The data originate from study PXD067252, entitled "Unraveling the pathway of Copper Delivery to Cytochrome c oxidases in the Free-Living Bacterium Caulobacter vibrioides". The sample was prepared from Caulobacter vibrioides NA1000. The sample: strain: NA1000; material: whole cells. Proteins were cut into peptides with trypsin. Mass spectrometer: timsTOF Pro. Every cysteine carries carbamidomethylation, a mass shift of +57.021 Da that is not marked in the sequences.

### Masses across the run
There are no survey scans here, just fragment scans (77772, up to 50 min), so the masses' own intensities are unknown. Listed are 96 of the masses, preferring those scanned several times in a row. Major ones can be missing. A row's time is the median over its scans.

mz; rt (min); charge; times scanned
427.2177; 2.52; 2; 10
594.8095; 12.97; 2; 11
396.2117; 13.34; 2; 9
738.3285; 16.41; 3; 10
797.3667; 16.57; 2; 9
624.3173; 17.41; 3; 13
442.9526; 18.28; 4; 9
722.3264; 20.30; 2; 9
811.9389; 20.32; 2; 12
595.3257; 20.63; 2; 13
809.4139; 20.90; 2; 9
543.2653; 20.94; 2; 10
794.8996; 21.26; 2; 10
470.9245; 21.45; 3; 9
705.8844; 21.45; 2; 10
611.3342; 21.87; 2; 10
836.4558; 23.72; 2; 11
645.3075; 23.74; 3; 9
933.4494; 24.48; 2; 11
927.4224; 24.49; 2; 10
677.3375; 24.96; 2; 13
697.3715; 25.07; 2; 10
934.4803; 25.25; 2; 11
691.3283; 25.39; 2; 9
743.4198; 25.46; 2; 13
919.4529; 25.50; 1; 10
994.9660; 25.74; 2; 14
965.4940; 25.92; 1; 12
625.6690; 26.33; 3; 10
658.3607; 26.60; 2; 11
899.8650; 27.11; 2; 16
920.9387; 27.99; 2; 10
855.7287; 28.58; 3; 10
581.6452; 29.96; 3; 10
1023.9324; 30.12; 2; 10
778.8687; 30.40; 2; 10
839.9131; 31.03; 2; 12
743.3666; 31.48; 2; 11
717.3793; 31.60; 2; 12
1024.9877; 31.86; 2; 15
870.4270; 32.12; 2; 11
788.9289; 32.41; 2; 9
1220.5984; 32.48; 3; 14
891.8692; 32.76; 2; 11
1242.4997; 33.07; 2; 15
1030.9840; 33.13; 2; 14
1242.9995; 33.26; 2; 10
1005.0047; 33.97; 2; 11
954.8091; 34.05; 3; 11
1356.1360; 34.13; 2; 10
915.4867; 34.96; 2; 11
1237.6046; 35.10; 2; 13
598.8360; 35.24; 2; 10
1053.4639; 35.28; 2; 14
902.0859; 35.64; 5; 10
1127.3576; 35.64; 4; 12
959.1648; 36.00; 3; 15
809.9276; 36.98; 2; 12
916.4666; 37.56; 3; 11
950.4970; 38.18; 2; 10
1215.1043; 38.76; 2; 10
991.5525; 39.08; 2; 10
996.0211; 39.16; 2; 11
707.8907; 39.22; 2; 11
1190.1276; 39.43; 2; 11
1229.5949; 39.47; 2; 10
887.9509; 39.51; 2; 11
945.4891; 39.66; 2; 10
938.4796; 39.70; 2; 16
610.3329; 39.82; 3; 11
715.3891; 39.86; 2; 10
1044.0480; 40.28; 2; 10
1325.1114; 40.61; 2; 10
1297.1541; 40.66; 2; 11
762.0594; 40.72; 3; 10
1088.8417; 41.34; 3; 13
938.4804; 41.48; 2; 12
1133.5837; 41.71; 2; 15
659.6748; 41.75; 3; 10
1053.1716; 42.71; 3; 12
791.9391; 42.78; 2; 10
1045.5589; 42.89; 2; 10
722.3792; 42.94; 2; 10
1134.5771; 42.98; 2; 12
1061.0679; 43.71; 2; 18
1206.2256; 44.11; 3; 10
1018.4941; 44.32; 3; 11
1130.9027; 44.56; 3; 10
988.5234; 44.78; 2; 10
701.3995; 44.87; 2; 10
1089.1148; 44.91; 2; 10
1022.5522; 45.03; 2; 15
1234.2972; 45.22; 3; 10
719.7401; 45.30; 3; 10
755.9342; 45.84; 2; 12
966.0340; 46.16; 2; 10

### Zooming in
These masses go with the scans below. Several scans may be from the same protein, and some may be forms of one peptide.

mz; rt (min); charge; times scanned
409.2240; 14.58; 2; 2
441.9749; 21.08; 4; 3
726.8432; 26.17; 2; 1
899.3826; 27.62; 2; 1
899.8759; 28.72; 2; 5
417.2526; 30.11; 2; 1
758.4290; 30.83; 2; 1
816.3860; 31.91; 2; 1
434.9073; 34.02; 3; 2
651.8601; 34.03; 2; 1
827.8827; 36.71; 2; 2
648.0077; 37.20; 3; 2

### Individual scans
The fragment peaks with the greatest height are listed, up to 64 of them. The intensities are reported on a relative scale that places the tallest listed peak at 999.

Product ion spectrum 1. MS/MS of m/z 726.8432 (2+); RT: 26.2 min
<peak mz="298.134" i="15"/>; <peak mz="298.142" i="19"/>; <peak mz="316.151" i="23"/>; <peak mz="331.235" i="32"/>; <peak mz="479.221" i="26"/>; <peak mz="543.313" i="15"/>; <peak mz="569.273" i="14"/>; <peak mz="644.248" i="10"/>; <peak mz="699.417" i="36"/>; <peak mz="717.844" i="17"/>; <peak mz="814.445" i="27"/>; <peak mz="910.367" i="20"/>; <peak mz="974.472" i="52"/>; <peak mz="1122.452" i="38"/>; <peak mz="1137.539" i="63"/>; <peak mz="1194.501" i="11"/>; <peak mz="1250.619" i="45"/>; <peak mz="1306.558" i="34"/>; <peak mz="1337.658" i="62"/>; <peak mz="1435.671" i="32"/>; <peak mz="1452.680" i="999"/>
Proposed peptide: DSLYCDRPDALK, 0.99
Assignments:
| m/z | ion |
|---|---|
| 331.235 | y3 |
| 543.313 | y5 |
| 699.417 | y6 |
| 814.445 | y7 |
| 974.472 | y8 |
| 1137.539 | y9 |
| 569.273 | y9++ |
| 1250.619 | y10 |
| 1337.658 | y11 |
| 316.151 | b3 |
| 479.221 | b4 |
| 910.367 | b7 |
| 1122.452 | b9 |
| 1306.558 | b11 |
| 298.142 | b3-H2O |
| 717.844 | prec-H2O++ |
| 1452.680 | prec |

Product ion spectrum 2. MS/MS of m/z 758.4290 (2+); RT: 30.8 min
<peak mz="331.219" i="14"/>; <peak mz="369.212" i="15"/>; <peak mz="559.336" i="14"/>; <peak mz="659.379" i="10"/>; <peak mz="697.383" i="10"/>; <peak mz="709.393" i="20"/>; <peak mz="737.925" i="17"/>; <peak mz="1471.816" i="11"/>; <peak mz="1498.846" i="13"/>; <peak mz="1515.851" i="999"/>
Proposed peptide: VTSVVTGALEVERR, 0.60; alternatively something unlisted, 0.40
Assignments:
| m/z | ion |
|---|---|
| 331.219 | y2 |
| 559.336 | y4 |
| 369.212 | b4-H2O |
| 697.383 | b8-H2O |
| 1515.851 | prec |

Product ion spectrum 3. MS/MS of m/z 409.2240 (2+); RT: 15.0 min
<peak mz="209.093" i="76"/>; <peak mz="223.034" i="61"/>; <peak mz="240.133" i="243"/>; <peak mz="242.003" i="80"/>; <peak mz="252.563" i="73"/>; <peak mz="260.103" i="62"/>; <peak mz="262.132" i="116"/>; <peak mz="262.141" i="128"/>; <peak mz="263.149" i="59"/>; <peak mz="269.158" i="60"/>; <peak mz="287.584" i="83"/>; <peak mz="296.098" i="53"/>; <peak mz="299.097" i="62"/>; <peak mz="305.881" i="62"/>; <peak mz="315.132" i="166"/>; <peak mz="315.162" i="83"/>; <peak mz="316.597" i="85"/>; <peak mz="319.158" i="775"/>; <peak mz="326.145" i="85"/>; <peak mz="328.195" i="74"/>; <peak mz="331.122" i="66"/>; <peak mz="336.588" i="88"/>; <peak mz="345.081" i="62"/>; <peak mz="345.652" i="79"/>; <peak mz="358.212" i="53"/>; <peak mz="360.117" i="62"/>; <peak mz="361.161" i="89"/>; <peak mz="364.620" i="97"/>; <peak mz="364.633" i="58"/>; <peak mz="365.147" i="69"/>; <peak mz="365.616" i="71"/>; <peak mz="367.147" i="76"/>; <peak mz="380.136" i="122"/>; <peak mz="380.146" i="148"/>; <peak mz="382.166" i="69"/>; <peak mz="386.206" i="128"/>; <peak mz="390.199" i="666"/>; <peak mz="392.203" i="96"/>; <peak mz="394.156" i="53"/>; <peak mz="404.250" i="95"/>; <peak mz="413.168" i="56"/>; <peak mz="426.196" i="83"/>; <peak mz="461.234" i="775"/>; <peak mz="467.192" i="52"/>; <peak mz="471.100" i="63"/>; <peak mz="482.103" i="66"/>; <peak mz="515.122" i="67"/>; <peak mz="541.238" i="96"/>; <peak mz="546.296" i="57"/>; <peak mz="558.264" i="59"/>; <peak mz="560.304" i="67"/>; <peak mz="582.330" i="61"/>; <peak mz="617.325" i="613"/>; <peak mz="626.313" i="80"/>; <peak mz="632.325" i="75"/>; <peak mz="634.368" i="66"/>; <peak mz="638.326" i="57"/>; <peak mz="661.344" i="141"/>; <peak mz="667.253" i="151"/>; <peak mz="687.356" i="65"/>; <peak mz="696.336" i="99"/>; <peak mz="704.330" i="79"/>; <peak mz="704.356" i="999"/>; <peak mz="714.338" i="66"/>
Proposed peptide: LSGVAAGDK, 0.99
Assignments:
| m/z | ion |
|---|---|
| 262.141 | y2 |
| 319.158 | y3 |
| 390.199 | y4 |
| 461.234 | y5 |
| 560.304 | y6 |
| 617.325 | y7 |
| 704.356 | y8 |
| 240.133 | b3-H2O |
| 315.132 | internal-AAGD |

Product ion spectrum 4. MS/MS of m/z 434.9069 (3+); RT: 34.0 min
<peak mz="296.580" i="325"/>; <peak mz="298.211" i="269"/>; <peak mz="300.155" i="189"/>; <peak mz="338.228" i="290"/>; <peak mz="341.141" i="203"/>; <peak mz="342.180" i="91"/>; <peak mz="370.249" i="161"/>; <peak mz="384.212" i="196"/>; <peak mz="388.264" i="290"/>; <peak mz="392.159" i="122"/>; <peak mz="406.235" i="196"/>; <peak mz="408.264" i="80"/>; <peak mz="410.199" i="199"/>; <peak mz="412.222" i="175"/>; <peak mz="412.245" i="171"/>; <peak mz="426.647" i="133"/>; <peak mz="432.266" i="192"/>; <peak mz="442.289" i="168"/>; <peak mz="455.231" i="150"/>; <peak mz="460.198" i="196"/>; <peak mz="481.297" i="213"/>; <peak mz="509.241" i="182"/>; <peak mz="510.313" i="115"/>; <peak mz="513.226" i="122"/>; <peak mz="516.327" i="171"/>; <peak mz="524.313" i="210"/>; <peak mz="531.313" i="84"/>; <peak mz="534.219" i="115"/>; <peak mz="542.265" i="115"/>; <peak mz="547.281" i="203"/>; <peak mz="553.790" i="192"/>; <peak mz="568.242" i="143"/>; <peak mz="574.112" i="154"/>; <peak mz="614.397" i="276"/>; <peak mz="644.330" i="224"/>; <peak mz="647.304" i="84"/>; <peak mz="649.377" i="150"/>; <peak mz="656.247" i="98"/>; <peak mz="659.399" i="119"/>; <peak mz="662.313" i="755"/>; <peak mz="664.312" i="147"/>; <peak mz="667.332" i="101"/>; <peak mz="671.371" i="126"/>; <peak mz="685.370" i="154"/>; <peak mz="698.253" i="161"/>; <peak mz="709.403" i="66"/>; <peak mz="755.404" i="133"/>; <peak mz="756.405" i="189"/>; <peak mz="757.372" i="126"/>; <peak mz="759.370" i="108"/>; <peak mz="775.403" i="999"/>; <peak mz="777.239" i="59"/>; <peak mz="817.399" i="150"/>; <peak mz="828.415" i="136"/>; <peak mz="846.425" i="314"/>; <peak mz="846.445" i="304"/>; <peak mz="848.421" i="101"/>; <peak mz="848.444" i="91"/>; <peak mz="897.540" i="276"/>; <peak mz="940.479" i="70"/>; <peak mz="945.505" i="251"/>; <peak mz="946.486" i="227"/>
Proposed peptide: MLIVALDDREK, 0.99
Assignments:
| m/z | ion |
|---|---|
| 547.281 | y4 |
| 662.313 | y5 |
| 775.403 | y6 |
| 846.425 | y7 |
| 945.505 | y8 |
| 757.372 | y6-H2O |
| 828.415 | y7-H2O |
| 510.313 | b5-H2O |
| 300.155 | internal-ALD |

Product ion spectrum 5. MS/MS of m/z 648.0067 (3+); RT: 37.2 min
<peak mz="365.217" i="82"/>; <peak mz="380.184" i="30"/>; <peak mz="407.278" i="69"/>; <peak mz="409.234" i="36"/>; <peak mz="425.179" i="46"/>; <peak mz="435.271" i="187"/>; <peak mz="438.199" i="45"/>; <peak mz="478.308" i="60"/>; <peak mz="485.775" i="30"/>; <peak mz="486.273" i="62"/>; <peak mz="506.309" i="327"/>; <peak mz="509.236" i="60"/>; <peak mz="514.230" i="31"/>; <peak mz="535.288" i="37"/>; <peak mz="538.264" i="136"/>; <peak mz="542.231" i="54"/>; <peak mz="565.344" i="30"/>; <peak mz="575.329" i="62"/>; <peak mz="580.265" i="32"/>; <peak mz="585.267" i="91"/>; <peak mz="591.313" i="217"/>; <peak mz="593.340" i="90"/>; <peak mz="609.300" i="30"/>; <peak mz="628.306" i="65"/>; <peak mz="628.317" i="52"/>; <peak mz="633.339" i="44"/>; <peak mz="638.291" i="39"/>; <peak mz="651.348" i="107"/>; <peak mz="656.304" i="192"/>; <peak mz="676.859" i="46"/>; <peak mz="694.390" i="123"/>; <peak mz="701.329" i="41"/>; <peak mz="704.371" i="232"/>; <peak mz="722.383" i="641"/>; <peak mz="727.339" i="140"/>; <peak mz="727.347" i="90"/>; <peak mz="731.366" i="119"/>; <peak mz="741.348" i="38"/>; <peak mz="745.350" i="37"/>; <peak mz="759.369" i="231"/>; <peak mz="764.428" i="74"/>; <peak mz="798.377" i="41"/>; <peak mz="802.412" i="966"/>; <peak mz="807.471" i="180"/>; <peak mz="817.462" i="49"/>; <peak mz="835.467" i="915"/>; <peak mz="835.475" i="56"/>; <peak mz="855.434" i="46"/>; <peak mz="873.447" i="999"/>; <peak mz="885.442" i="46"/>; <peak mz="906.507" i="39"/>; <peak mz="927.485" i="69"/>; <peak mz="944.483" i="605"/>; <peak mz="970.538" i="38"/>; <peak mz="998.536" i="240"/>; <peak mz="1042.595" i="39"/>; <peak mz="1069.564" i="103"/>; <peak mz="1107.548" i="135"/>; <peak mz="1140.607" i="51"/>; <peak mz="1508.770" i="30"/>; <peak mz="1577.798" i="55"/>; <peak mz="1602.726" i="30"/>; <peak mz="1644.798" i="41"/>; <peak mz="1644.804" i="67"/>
Proposed peptide: no peptide assigned

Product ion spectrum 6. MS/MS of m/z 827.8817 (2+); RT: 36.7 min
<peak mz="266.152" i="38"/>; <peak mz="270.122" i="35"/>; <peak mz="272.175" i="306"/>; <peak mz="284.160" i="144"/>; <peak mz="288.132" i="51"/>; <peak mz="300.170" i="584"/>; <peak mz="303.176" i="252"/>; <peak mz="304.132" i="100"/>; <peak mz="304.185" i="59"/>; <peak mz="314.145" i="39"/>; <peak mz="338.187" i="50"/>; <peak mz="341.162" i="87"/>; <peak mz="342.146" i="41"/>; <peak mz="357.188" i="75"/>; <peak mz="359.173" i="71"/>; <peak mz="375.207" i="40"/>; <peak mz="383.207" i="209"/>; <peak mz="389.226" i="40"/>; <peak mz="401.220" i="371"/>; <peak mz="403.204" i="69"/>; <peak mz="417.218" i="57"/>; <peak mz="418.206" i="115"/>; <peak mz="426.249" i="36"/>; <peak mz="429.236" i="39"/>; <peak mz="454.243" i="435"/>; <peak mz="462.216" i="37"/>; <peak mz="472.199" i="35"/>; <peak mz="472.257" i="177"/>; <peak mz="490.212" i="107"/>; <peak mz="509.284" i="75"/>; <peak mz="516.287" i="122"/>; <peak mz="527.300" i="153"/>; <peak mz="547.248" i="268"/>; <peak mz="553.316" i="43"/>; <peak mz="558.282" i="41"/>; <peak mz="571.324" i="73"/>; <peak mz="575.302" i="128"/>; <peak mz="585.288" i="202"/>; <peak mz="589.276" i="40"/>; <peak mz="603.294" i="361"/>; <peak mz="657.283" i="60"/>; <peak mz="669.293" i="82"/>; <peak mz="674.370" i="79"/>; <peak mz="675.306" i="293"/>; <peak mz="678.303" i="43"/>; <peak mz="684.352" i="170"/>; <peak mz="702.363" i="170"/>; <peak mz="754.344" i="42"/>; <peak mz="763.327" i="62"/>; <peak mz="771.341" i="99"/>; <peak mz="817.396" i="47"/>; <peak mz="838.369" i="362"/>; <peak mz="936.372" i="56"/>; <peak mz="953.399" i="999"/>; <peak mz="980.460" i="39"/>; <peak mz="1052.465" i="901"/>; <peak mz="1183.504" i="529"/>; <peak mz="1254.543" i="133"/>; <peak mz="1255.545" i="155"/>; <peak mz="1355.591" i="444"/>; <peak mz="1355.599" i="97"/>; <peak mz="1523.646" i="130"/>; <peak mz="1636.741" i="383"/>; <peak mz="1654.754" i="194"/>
Proposed peptide: LWTAMVDYQEDQR, 0.99
Assignments:
| m/z | ion |
|---|---|
| 303.176 | y2 |
| 418.206 | y3 |
| 547.248 | y4 |
| 675.306 | y5 |
| 838.369 | y6 |
| 953.399 | y7 |
| 1052.465 | y8 |
| 1183.504 | y9 |
| 1254.543 | y10 |
| 1355.591 | y11 |
| 678.303 | y11++ |
| 771.341 | y12++ |
| 300.170 | b2 |
| 401.220 | b3 |
| 472.257 | b4 |
| 603.294 | b5 |
| 702.363 | b6 |
| 817.396 | b7 |
| 980.460 | b8 |
| 936.372 | y7-NH3 |
| 669.293 | y11-H2O++ |
| 1523.646 | y12-H2O |
| 383.207 | b3-H2O |
| 454.243 | b4-H2O |
| 585.288 | b5-H2O |
| 684.352 | b6-H2O |
| 272.175 | a2 |
| 575.302 | a5 |
| 674.370 | a6 |
| 1654.754 | prec |
| 270.122 | internal-WT-H2O |
| 288.132 | internal-WT |
| 304.132 | internal-TAM |
| 341.162 | internal-WTA-H2O |
| 359.173 | internal-WTA |
| 403.204 | internal-TAMV |
| 490.212 | internal-WTAM |
| 1255.545 | y10 13C |

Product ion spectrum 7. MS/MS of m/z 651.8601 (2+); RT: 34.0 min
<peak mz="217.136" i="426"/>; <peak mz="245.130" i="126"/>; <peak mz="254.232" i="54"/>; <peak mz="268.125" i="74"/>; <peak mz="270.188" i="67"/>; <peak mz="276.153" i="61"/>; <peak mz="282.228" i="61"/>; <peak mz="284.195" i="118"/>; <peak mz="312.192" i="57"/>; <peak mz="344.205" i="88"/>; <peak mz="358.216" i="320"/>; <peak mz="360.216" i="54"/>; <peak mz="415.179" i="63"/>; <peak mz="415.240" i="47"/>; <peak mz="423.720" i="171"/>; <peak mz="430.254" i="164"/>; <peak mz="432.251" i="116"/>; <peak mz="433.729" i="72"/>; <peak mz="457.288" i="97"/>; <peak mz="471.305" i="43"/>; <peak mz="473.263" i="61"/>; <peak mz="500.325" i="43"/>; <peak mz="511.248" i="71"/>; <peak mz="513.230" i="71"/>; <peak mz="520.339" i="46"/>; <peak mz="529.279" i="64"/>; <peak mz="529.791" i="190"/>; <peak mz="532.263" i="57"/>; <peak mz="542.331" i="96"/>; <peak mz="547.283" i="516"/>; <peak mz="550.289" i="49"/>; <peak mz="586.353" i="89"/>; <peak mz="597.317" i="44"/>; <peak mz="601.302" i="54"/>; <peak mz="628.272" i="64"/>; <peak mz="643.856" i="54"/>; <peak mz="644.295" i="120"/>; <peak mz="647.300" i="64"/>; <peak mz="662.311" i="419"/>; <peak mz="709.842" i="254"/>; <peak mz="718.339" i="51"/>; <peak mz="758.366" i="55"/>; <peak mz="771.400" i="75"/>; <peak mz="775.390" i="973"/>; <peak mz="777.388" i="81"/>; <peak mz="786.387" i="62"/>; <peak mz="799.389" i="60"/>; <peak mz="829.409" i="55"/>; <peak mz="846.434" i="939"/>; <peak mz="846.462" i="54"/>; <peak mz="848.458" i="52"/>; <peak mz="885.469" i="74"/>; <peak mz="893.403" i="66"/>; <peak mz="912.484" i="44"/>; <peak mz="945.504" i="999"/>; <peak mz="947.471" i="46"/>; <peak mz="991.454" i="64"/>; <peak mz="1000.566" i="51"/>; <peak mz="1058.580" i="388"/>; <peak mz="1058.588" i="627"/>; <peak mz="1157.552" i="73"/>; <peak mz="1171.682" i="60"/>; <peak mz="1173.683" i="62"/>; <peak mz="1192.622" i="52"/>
Same neutral mass as scan 4, at another charge and at about the same time. The peaks in common include scan 4's y4, y5, y6, y7 and y8.
Proposed peptide: MLIVALDDREK, 0.99
Assignments:
| m/z | ion |
|---|---|
| 276.153 | y2 |
| 432.251 | y3 |
| 547.283 | y4 |
| 662.311 | y5 |
| 775.390 | y6 |
| 846.434 | y7 |
| 423.720 | y7++ |
| 945.504 | y8 |
| 1058.588 | y9 |
| 529.791 | y9++ |
| 1171.682 | y10 |
| 245.130 | b2 |
| 358.216 | b3 |
| 457.288 | b4 |
| 529.279 | y4-H2O |
| 644.295 | y5-H2O |
| 758.366 | y6-NH3 |
| 829.409 | y7-NH3 |
| 217.136 | a2 |
| 284.195 | internal-IVA |

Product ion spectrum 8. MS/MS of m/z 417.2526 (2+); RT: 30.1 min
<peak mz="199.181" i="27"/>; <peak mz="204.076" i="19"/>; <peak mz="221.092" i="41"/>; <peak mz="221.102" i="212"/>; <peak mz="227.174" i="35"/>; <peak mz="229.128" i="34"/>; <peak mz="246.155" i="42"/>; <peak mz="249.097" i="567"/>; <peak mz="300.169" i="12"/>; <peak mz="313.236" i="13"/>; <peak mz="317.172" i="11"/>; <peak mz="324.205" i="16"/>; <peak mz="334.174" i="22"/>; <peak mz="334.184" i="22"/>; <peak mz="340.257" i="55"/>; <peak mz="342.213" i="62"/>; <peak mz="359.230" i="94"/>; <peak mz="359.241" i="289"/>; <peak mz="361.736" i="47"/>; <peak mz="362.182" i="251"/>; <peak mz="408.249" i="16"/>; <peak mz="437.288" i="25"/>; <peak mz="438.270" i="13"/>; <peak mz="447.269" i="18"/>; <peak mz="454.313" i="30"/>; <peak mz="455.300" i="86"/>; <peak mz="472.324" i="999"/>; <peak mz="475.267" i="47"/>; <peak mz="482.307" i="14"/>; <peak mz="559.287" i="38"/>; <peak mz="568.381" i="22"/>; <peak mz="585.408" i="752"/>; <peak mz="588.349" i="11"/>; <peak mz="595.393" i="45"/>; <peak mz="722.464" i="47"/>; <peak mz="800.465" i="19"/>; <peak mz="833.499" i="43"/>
Proposed peptide: not identified

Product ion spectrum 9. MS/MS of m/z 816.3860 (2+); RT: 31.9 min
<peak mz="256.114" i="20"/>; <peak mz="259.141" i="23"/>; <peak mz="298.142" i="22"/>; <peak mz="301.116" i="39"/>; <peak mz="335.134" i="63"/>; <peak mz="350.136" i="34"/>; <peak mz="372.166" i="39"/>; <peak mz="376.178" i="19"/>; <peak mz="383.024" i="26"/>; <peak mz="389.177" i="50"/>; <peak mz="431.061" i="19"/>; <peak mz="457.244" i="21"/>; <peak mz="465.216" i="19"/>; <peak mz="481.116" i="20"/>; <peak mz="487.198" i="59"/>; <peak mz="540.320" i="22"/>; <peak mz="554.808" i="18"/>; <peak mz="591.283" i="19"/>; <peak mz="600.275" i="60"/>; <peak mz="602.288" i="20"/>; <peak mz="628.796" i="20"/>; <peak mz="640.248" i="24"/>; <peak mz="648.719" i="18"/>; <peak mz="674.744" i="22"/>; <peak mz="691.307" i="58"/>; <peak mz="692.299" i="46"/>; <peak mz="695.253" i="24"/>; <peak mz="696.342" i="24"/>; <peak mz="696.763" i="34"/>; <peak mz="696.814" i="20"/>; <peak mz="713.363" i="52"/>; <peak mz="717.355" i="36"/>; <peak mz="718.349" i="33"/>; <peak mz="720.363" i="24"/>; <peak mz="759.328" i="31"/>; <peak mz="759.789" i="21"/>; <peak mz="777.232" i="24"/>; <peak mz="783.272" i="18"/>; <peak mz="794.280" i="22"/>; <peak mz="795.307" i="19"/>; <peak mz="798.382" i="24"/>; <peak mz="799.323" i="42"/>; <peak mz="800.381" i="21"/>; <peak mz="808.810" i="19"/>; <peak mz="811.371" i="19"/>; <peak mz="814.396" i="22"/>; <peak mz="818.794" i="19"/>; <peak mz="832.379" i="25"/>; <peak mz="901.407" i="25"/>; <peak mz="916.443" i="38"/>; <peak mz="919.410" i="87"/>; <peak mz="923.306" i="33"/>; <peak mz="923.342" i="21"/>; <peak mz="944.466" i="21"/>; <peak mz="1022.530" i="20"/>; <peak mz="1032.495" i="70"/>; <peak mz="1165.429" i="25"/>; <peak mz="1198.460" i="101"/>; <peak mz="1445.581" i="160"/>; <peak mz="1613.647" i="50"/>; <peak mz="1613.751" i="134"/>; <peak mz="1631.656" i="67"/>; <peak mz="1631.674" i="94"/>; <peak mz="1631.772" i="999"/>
Proposed peptide: HAYDLLSN(deam)GADAVER, 0.40; alternatively something unlisted, 0.60
Assignments:
| m/z | ion |
|---|---|
| 717.355 | y7 |
| 832.379 | y8 |
| 919.410 | y9 |
| 1032.495 | y10 |
| 372.166 | b3 |
| 487.198 | b4 |
| 600.275 | b5 |
| 713.363 | b6 |
| 800.381 | b7 |
| 457.244 | y4-NH3 |
| 901.407 | y9-H2O |
| 1631.772 | prec |

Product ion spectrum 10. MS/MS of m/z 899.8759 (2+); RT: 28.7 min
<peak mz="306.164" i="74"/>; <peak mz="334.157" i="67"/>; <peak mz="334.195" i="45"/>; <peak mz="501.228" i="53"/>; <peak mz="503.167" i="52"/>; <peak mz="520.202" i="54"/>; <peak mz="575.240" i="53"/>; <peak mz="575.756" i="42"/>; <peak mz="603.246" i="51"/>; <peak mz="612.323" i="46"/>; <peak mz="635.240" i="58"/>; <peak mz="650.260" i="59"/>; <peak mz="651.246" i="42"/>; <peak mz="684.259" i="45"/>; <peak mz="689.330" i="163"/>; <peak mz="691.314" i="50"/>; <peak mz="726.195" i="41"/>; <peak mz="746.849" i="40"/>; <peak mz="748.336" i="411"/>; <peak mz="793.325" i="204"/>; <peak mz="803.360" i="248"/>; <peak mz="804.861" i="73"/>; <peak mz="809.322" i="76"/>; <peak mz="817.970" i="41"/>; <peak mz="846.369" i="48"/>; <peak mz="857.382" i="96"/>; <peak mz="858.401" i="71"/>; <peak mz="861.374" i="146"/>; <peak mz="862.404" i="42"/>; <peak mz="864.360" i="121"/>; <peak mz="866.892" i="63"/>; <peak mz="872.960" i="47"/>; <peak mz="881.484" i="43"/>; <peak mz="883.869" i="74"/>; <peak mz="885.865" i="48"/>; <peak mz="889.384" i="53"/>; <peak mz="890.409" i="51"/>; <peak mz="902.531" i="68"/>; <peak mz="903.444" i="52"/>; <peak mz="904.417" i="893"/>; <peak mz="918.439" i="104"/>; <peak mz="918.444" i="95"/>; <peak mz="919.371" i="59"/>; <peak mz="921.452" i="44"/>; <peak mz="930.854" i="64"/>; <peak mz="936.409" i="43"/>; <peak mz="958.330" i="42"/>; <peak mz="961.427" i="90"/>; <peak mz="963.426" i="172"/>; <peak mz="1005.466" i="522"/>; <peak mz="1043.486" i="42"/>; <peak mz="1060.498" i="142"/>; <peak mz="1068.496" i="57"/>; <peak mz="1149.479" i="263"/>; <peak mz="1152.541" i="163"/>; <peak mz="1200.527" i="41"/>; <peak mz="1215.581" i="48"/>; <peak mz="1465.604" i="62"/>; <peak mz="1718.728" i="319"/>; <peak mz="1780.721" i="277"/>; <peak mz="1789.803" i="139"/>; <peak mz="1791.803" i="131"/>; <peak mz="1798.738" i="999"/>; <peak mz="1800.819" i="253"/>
Proposed peptide: FWNSDGEVAGACGN(deam)GTR, 0.40; alternatively something unlisted, 0.60
Assignments:
| m/z | ion |
|---|---|
| 793.325 | y8 |
| 864.360 | y9 |
| 963.426 | y10 |
| 1149.479 | y12 |
| 1465.604 | y15 |
| 334.157 | b2 |
| 650.260 | b5 |
| 306.164 | a2 |
| 1798.738 | prec |

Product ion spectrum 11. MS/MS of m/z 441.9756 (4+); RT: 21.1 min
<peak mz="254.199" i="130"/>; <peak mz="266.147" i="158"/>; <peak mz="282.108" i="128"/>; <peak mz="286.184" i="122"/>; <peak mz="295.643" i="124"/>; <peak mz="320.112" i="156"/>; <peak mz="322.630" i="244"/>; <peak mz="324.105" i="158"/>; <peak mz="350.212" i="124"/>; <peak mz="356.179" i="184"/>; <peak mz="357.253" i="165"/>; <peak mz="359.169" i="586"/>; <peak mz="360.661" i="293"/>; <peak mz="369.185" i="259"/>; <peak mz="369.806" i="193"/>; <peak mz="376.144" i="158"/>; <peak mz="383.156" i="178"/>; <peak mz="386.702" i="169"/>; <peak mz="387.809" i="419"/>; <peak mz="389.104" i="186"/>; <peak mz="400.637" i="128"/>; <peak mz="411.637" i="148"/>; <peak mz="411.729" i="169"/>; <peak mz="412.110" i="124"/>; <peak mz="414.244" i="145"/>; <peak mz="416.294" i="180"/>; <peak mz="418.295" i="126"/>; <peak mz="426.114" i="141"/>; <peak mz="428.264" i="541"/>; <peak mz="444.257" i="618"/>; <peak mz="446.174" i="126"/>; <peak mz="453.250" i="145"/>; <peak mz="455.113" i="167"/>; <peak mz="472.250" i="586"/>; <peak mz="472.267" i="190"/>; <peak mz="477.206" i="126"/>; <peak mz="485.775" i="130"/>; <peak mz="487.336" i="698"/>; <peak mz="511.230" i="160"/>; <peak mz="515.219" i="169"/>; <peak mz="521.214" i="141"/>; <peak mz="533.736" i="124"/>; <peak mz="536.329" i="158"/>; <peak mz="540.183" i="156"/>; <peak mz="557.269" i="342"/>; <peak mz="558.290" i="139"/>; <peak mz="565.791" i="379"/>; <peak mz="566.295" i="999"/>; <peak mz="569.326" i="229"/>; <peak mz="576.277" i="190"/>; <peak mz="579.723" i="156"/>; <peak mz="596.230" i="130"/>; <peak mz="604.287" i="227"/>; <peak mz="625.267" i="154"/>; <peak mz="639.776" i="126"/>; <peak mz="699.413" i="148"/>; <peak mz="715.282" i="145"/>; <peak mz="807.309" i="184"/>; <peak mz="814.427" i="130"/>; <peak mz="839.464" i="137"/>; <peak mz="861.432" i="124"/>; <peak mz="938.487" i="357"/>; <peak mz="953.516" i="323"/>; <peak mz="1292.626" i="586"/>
Proposed peptide: RDSLYCDRPDALKR, 0.99
Assignments:
| m/z | ion |
|---|---|
| 416.294 | y3 |
| 487.336 | y4 |
| 699.413 | y6 |
| 350.212 | y6++ |
| 428.264 | y7++ |
| 485.775 | y8++ |
| 565.791 | y9++ |
| 359.169 | b3 |
| 472.250 | b4 |
| 533.736 | b8++ |
| 639.776 | b10++ |
| 286.184 | y2-NH3 |
| 953.516 | y8-NH3 |
| 557.269 | y9-NH3++ |
| 444.257 | a4 |
| 369.185 | internal-DRP |

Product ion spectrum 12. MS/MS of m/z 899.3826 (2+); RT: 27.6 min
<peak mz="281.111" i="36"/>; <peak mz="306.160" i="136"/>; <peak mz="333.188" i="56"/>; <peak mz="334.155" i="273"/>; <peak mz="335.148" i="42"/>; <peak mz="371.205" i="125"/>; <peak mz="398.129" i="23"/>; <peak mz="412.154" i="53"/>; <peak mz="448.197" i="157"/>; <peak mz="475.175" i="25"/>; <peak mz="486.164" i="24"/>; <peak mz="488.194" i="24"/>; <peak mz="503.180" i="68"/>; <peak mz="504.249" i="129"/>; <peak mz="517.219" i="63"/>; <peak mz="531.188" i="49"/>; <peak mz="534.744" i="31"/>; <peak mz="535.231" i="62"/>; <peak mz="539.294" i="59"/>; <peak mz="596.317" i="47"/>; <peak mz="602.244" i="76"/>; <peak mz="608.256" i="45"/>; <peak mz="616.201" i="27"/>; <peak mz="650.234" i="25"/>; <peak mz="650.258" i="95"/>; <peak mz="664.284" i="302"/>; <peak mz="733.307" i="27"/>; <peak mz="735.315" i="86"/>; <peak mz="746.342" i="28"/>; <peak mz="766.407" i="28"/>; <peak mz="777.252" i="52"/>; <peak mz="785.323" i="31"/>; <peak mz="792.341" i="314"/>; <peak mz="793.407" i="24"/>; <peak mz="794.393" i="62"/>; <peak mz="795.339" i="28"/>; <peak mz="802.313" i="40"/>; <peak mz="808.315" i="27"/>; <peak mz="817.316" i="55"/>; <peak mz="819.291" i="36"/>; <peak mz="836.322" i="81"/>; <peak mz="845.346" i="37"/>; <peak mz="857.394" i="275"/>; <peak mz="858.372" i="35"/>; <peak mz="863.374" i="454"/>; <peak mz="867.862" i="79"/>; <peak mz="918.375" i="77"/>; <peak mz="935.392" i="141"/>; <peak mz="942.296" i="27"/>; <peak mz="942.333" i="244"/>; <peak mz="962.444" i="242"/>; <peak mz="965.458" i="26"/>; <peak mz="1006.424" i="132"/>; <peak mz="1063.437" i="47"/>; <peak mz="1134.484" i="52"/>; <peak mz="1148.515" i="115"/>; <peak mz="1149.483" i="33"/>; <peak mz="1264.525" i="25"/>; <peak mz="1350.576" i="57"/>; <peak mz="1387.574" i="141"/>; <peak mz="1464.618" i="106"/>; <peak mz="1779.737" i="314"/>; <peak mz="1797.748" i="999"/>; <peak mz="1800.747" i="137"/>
Proposed peptide: FWNSDGEVAGACGNGTR, 0.99
Assignments:
| m/z | ion |
|---|---|
| 333.188 | y3 |
| 504.249 | y5 |
| 664.284 | y6 |
| 735.315 | y7 |
| 792.341 | y8 |
| 863.374 | y9 |
| 962.444 | y10 |
| 1148.515 | y12 |
| 1350.576 | y14 |
| 1464.618 | y15 |
| 334.155 | b2 |
| 448.197 | b3 |
| 535.231 | b4 |
| 650.258 | b5 |
| 836.322 | b7 |
| 935.392 | b8 |
| 1006.424 | b9 |
| 1063.437 | b10 |
| 1134.484 | b11 |
| 517.219 | b4-H2O |
| 819.291 | b7-NH3 |
| 918.375 | b8-NH3 |
| 306.160 | a2 |
Probably mixed in: KGGGAPAGGGM(ox)PGGM(ox)GDMDF (2+), giving y2 281.111, b5 371.205, y3 412.154, b7 539.294, b8 596.317, b11 857.394, y9 942.333, b17 1387.574

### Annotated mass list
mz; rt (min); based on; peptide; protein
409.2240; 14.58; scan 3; LSGVAAGDK; dapF
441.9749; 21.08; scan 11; RDSLYCDRPDALKR; ileS
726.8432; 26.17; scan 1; DSLYCDRPDALK; ileS
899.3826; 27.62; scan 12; FWNSDGEVAGACGNGTR; dapF
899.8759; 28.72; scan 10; FWNSDGEVAGACGN(deam)GTR (only a guess); dapF, if the peptide is right
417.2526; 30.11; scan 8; unlabelled; -
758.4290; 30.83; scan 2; VTSVVTGALEVERR (uncertain); ileS, if the peptide is right
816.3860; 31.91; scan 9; HAYDLLSN(deam)GADAVER (only a guess); kefB, if the peptide is right
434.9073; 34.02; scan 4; MLIVALDDREK; kefB
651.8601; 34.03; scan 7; MLIVALDDREK; kefB
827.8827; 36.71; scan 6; LWTAMVDYQEDQR; ileS
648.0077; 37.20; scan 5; unlabelled; -

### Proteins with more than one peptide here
- Scans 1, 6 and 11: 3 peptides of Isoleucine--tRNA ligase (ileS, Q9AAA5). These scans cover residues 667-679 and 772-785 of its 969 residues. Scan 2 may belong here too.
- Scans 3 and 12: 2 peptides of Diaminopimelate epimerase (dapF, B8GVW2). These scans cover residues 69-85 and 109-117 of its 288 residues. Scan 10 may belong here too.